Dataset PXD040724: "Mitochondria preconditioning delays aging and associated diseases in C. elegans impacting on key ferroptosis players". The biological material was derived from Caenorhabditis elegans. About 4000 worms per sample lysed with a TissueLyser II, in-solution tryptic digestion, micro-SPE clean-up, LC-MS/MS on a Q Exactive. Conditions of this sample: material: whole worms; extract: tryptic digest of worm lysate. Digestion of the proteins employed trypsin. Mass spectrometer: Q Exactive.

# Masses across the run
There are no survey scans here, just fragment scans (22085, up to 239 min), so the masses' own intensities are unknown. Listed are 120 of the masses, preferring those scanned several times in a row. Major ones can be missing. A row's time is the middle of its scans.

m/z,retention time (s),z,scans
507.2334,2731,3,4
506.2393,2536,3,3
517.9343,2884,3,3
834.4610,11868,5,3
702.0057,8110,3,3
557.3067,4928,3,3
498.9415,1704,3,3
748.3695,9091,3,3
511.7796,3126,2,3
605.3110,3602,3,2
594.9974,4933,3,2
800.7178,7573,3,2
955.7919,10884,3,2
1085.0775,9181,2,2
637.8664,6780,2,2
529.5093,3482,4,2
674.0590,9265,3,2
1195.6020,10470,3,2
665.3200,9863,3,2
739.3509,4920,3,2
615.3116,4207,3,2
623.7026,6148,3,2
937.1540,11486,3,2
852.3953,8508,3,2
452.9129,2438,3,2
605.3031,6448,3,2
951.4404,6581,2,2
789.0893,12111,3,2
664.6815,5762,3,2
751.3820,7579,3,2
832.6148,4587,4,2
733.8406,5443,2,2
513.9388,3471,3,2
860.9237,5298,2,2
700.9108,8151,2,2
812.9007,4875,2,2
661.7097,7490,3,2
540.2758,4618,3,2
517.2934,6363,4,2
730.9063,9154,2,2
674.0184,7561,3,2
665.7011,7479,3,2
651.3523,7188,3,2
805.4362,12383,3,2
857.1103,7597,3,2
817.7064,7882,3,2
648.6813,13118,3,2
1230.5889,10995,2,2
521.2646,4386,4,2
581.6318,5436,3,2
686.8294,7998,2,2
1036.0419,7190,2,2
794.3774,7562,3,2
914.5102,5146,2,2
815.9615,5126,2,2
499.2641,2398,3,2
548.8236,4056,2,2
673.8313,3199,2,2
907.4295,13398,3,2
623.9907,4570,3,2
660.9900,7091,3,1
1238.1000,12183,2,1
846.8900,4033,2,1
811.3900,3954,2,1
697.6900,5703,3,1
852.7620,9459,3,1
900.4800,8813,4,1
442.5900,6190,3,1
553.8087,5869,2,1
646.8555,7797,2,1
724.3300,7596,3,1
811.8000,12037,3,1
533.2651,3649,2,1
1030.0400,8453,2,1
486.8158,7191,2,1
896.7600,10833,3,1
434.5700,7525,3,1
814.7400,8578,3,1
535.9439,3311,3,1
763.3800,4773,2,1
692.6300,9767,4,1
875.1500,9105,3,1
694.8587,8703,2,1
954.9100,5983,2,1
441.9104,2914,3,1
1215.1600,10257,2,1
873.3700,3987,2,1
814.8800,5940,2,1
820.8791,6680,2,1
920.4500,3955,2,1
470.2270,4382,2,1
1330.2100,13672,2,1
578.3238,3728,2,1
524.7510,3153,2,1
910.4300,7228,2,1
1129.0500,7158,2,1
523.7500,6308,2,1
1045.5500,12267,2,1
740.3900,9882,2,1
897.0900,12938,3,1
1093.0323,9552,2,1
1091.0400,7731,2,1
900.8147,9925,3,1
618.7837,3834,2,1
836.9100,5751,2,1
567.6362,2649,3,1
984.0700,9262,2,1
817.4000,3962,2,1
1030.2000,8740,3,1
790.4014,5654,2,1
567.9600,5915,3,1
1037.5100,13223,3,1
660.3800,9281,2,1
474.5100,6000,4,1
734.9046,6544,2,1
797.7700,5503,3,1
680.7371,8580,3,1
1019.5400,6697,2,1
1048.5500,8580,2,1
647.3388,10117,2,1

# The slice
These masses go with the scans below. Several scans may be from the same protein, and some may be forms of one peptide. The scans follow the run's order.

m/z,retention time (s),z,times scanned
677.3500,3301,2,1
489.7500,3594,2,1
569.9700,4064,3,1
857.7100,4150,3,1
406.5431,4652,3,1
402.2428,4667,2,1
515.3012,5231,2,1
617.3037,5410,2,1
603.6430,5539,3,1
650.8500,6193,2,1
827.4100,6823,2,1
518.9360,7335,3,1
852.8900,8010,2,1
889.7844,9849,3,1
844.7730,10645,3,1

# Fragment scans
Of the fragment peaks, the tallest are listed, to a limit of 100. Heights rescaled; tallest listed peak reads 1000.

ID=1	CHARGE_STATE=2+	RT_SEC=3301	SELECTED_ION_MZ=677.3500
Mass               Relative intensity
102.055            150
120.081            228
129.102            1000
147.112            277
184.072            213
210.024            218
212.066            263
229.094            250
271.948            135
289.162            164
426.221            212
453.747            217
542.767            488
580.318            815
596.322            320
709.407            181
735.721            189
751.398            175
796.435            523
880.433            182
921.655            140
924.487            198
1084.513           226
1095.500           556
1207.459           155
What it could be:
#1 GVLC[+57.0215]QSLGLHNR [90%]
Annotated peaks: 289.162 y2 +NR, 426.221 y3 +H, 596.322 y5 +GL, 709.407 y6 +L, 796.435 y7 +S, 924.487 y8 +Q, 1084.513 y9 +C[+57.0215], 542.767 y9++, 453.747 y8-H2O++, 129.102 a2

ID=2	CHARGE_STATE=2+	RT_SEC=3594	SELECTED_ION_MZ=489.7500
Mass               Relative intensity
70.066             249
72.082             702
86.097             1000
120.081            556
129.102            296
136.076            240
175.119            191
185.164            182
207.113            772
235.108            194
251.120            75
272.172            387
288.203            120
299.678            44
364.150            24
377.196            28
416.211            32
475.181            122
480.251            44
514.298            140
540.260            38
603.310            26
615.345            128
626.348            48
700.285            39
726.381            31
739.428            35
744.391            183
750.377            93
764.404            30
What it could be:
#1 SFETPEIR [99%]
Annotated peaks: 175.119 y1 +R, 288.203 y2 +I, 514.298 y4 +PE, 615.345 y5 +T, 744.391 y6 +E, 235.108 b2 +SF, 364.150 b3 +E, 726.381 y6-H2O, 207.113 a2, 70.066 P immonium, 86.097 L/I immonium, 120.081 F immonium

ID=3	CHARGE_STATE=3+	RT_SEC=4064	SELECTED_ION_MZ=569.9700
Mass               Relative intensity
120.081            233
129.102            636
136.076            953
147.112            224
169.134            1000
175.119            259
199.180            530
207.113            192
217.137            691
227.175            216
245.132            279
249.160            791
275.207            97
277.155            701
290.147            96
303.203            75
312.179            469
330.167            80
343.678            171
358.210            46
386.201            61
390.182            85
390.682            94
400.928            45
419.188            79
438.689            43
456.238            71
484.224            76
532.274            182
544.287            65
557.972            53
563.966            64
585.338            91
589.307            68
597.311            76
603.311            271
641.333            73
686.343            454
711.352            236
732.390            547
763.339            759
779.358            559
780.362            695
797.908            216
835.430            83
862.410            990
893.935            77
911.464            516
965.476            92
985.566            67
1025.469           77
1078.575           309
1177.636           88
What it could be:
#1 LMASQVLNHEYFKK [99%]
Annotated peaks: 147.112 y1 +K, 275.207 y2 +K, 585.338 y4 +YF, 965.476 y7 +NHE, 1078.575 y8 +L, 1177.636 y9 +V, 732.390 y12++ +ASQ, 797.908 y13++ +M, 532.274 y13+++, 245.132 b2 +LM, 129.102 y1-H2O, 217.137 a2, 563.966 prec-H2O+++, 386.201 internal-ASQV, 120.081 F immonium, 136.076 Y immonium

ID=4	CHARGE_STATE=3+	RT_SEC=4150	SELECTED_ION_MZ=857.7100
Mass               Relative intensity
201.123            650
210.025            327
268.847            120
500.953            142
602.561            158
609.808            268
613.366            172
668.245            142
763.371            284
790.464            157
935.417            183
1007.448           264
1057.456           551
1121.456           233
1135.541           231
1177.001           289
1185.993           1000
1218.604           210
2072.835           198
What it could be:
#1 ISDFFLFYC[+57.0215]DQVDDATDDTRK [60%]
Annotated peaks: 1135.541 y10, 1185.993 y19++, 201.123 b2 +IS, 1177.001 y19-H2O++

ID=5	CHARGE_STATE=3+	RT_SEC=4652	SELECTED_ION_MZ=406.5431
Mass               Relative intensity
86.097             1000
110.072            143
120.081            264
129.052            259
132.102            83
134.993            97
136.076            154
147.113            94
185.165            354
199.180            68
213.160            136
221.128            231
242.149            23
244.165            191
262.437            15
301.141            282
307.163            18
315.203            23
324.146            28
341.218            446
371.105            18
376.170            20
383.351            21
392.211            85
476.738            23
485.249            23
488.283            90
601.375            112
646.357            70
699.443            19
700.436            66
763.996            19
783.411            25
What it could be:
#1 TFWHSIMAPK [99%]
Annotated peaks: 147.113 y1 +K, 244.165 y2 +P, 315.203 y3 +A, 646.357 y6 +SIM, 783.411 y7 +H, 392.211 y7++, 485.249 y8++ +W, 476.738 y8-NH3++, 221.128 a2, 324.146 internal-WH, 86.097 L/I immonium, 110.072 H immonium, 120.081 F immonium

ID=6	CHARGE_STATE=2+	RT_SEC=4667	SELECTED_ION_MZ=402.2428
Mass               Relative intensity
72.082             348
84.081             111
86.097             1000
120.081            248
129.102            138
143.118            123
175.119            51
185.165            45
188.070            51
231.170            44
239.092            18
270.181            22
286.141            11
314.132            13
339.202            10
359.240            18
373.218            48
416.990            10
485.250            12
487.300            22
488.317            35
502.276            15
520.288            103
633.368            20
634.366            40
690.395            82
What it could be:
#1 LGLFTPR [99%]
Annotated peaks: 175.119 y1 +R, 373.218 y3 +TP, 520.288 y4 +F, 633.368 y5 +L, 690.395 y6 +G, 502.276 y4-H2O, 143.118 a2, 86.097 L/I immonium, 120.081 F immonium

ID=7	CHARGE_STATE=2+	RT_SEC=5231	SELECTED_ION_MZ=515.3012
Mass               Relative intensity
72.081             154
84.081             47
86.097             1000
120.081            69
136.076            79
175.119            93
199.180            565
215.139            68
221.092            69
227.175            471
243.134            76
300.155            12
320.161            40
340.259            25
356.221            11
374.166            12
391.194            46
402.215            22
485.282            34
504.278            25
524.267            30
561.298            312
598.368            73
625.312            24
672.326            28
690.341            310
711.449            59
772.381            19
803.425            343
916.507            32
What it could be:
#1 LLIEGLSER [99%]
Annotated peaks: 175.119 y1 +R, 391.194 y3 +SE, 504.278 y4 +L, 561.298 y5 +G, 690.341 y6 +E, 803.425 y7 +I, 402.215 y7++, 916.507 y8 +L, 227.175 b2 +LL, 340.259 b3 +I, 374.166 y3-NH3, 672.326 y6-H2O, 199.180 a2, 215.139 internal-IE-CO, 243.134 internal-IE, 300.155 internal-IEG, 356.221 internal-LIE, 86.097 L/I immonium

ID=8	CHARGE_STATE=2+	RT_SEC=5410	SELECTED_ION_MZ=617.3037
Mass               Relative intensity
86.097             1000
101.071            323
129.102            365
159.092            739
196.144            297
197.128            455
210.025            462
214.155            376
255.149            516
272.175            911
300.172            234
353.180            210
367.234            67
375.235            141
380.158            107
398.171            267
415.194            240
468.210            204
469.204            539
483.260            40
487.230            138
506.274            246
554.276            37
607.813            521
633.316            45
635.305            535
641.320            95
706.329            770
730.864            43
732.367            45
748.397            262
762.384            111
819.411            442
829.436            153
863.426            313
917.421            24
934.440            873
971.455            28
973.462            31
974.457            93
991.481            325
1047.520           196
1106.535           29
What it could be:
#1 WLDIAQSNMR [99%]
Annotated peaks: 706.329 y6, 819.411 y7 +I, 934.440 y8 +D, 1047.520 y9 +L, 300.172 b2 +WL, 415.194 b3 +D, 917.421 y8-NH3, 272.175 a2, 86.097 L/I immonium, 101.071 Q immonium, 159.092 W immonium
Likely co-fragmented peptide: QIQDLEMSLR, charge 2, m/z 616.82; its peaks: 375.235 y3, 506.274 y4, 748.397 y6, 863.426 y7, 991.481 y8

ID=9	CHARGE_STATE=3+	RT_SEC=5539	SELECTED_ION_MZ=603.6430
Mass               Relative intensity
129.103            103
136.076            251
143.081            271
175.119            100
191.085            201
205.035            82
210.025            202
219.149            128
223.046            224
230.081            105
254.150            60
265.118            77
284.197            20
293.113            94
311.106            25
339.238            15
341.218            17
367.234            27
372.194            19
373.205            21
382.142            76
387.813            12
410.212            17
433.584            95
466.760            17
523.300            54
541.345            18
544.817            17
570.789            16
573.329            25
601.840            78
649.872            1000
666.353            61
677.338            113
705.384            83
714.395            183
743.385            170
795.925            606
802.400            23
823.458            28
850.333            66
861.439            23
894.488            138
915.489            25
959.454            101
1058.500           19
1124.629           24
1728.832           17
What it could be:
#1 SMYEPGVILGGC[+57.0215]TLRR [99%]
Annotated peaks: 175.119 y1 +R, 705.384 y5, 410.212 y7++ +GG, 466.760 y8++ +L, 523.300 y9++ +I, 649.872 y12++ +PGV, 714.395 y13++ +E, 795.925 y14++ +Y, 861.439 y15++ +M, 382.142 b3 +SMY, 802.400 y7-NH3, 915.489 y8-NH3, 191.085 a2, 254.150 internal-PGV, 265.118 internal-YE-CO, 284.197 internal-ILG, 293.113 internal-YE, 341.218 internal-ILGG, 367.234 internal-PGVI, 136.076 Y immonium

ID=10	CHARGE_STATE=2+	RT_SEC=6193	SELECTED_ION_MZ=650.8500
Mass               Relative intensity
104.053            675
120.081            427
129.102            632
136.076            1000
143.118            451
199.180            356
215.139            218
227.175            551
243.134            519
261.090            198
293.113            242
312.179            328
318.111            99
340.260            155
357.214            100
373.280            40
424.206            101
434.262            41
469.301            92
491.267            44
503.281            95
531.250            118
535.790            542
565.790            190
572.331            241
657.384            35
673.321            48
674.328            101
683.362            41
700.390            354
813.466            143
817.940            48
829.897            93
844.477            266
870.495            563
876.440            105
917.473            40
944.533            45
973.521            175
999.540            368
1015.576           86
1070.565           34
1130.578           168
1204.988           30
What it could be:
#1 GLMEGLQFIHR [90%]
Annotated peaks: 312.179 y2 +HR, 572.331 y4 +FI, 700.390 y5 +Q, 813.466 y6 +L, 870.495 y7 +G, 999.540 y8 +E, 1130.578 y9 +M, 565.790 y9++, 683.362 y5-NH3, 491.267 y8-H2O++, 143.118 a2, 261.090 internal-ME, 318.111 internal-MEG, 104.053 M immonium, 120.081 F immonium

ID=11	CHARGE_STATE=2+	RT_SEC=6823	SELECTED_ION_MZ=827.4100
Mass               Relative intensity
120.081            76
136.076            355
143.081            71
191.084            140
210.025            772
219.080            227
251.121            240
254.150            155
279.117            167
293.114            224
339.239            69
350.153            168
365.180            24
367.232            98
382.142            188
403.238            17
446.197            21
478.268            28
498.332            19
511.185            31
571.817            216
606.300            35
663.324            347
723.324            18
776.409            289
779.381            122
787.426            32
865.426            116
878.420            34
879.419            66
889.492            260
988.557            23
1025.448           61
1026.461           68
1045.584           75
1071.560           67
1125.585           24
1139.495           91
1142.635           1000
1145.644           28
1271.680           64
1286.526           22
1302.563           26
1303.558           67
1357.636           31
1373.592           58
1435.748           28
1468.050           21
What it could be:
#1 SMYEPGVILGGC[+57.0215]TLR picked at isotope +1 [99%]
Annotated peaks: 606.300 y5, 663.324 y6 +G, 776.409 y7 +L, 889.492 y8 +I, 988.557 y9 +V, 1045.584 y10 +G, 1142.635 y11 +P, 571.817 y11++, 1271.680 y12 +E, 219.080 b2 +SM, 382.142 b3 +Y, 511.185 b4 +E, 191.084 a2, 254.150 internal-PGV, 293.114 internal-YE, 367.232 internal-PGVI, 136.076 Y immonium

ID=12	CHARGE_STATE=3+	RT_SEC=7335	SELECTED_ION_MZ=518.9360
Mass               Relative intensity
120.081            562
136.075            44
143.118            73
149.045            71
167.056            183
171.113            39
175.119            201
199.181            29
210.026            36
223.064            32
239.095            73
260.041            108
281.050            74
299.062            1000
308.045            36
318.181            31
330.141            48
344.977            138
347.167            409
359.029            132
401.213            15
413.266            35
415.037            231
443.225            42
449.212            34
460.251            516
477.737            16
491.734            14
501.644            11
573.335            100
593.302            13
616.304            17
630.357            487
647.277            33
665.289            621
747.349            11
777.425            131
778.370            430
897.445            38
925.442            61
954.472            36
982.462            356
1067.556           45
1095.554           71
What it could be:
#1 RYETDLFGILGDR [99%]
Annotated peaks: 175.119 y1 +R, 347.167 y3 +GD, 460.251 y4 +L, 573.335 y5 +I, 630.357 y6 +G, 777.425 y7 +F, 449.212 b3 +RYE, 665.289 b5 +TD, 778.370 b6 +L, 925.442 b7 +F, 982.462 b8 +G, 491.734 b8++, 1095.554 b9 +I, 330.141 y3-NH3, 443.225 y4-NH3, 647.277 b5-H2O, 897.445 a7, 954.472 a8, 1067.556 a9, 143.118 internal-GI-CO, 171.113 internal-GI, 318.181 internal-LFG, 120.081 F immonium, 136.075 Y immonium

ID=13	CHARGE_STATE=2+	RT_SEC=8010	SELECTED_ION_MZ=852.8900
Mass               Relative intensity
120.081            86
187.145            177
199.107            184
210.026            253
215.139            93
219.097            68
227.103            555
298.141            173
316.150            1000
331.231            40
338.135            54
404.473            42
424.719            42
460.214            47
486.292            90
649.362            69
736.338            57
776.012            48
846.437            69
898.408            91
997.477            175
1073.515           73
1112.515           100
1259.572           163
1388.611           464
What it could be:
#1 DLSAC[+57.0215]LTHVDFEPEA picked at isotope +1 [99%]
Annotated peaks: 219.097 y2 +EA, 316.150 b3 +DLS, 898.408 b8, 997.477 b9 +V, 1259.572 b11 +DF, 1388.611 b12 +E, 298.141 b3-H2O, 187.145 internal-LT-CO, 199.107 internal-EP-CO, 215.139 internal-LT, 227.103 internal-EP, 120.081 F immonium

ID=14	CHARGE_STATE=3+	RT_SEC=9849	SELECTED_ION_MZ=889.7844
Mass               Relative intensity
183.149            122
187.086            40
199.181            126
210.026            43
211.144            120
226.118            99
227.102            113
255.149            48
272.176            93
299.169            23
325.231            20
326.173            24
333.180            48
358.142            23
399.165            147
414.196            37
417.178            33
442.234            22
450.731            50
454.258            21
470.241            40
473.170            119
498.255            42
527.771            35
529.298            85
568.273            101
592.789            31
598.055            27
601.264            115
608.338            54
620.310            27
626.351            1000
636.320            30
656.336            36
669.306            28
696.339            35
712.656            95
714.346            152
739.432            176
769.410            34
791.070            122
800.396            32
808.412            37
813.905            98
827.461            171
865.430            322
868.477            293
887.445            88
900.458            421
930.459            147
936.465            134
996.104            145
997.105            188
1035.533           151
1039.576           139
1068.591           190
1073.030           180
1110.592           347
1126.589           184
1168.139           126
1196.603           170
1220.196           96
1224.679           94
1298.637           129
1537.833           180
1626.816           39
What it could be:
#1 ETWPEMDKLPLMQSIELPPVGEK [90%]
Annotated peaks: 333.180 y3 +GEK, 529.298 y5 +PV, 626.351 y6 +P, 739.432 y7 +L, 868.477 y8 +E, 1068.591 y10 +SI, 1537.833 y14, 769.410 y14++, 417.178 b3 +ETW, 1196.603 b21++, 608.338 y6-H2O, 399.165 b3-H2O, 358.142 internal-PEM, 470.241 internal-PLMQ, 473.170 internal-PEMD, 601.264 internal-PEMDK, 714.346 internal-PEMDKL

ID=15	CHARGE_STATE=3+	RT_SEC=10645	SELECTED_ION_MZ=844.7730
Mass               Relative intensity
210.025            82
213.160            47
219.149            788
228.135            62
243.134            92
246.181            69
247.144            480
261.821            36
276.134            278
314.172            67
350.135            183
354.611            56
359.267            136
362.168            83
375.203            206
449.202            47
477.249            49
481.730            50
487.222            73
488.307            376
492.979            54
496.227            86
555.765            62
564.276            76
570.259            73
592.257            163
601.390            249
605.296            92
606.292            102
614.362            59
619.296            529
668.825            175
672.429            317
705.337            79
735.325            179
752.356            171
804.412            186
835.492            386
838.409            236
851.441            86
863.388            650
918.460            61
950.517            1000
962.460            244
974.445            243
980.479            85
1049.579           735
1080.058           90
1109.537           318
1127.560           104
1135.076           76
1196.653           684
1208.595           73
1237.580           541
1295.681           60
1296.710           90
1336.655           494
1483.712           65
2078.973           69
What it could be:
#1 VFQPIHEEEQVFVDYAIELVK [99%]
Annotated peaks: 246.181 y2 +VK, 359.267 y3 +L, 488.307 y4 +E, 601.390 y5 +I, 672.429 y6 +A, 835.492 y7 +Y, 950.517 y8 +D, 1049.579 y9 +V, 1196.653 y10 +F, 247.144 b2 +VF, 375.203 b3 +Q, 851.441 b7, 980.479 b8 +E, 1109.537 b9 +E, 1237.580 b10 +Q, 619.296 b10++, 1336.655 b11 +V, 668.825 b11++, 1483.712 b12 +F, 1208.595 y20-NH3++, 962.460 b8-H2O, 1135.076 b19-H2O++, 219.149 a2, 213.160 internal-LV, 228.135 internal-QV, 243.134 internal-IE, 276.134 internal-FQ, 314.172 internal-AIE, 350.135 internal-DYA, 362.168 internal-FVD, 449.202 internal-VDYA, 606.292 internal-PIHEE, 735.325 internal-PIHEEE

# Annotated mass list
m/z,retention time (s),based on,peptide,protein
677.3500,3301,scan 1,GVLC[+57.0215]QSLGLHNR,ttx-7
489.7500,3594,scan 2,SFETPEIR,Protein kinase domain-containing protein (Q20643)
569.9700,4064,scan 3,LMASQVLNHEYFKK,Protein kinase domain-containing protein (Q20643)
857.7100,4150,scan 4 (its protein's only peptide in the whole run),ISDFFLFYC[+57.0215]DQVDDATDDTRK (uncertain),"dpy-28, if the peptide is right (rests on one peptide)"
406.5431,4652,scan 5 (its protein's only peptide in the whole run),TFWHSIMAPK,mrpl-53 (rests on one peptide)
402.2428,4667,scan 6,LGLFTPR,sftb-6
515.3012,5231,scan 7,LLIEGLSER,ttx-7
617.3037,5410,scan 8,WLDIAQSNMR,ttx-7
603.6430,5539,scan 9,SMYEPGVILGGC[+57.0215]TLRR,Protein kinase domain-containing protein (Q20643)
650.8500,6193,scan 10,GLMEGLQFIHR,Protein kinase domain-containing protein (Q20643)
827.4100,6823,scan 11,SMYEPGVILGGC[+57.0215]TLR picked at isotope +1,Protein kinase domain-containing protein (Q20643)
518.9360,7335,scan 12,RYETDLFGILGDR,Protein kinase domain-containing protein (Q20643)
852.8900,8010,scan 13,DLSAC[+57.0215]LTHVDFEPEA picked at isotope +1,ttx-7
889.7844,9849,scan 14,ETWPEMDKLPLMQSIELPPVGEK,Protein kinase domain-containing protein (Q20643)
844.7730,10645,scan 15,VFQPIHEEEQVFVDYAIELVK,ttx-7

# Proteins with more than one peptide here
- Scans 1, 7, 8, 13 and 15: 5 peptides of Inositol monophosphatase ttx-7 (ttx-7, Q19420). These scans cover residues 2-22, 59-67, 163-174, 181-190 and 271-285 of its 285 residues.
- Scans 2, 3, 9, 10, 11, 12 and 14: 7 peptides of Protein kinase domain-containing protein (CELE_F52B5.2, Q20643). These scans cover residues 7-22, 80-87, 94-106, 120-130, 231-253 and 281-294 of its 301 residues.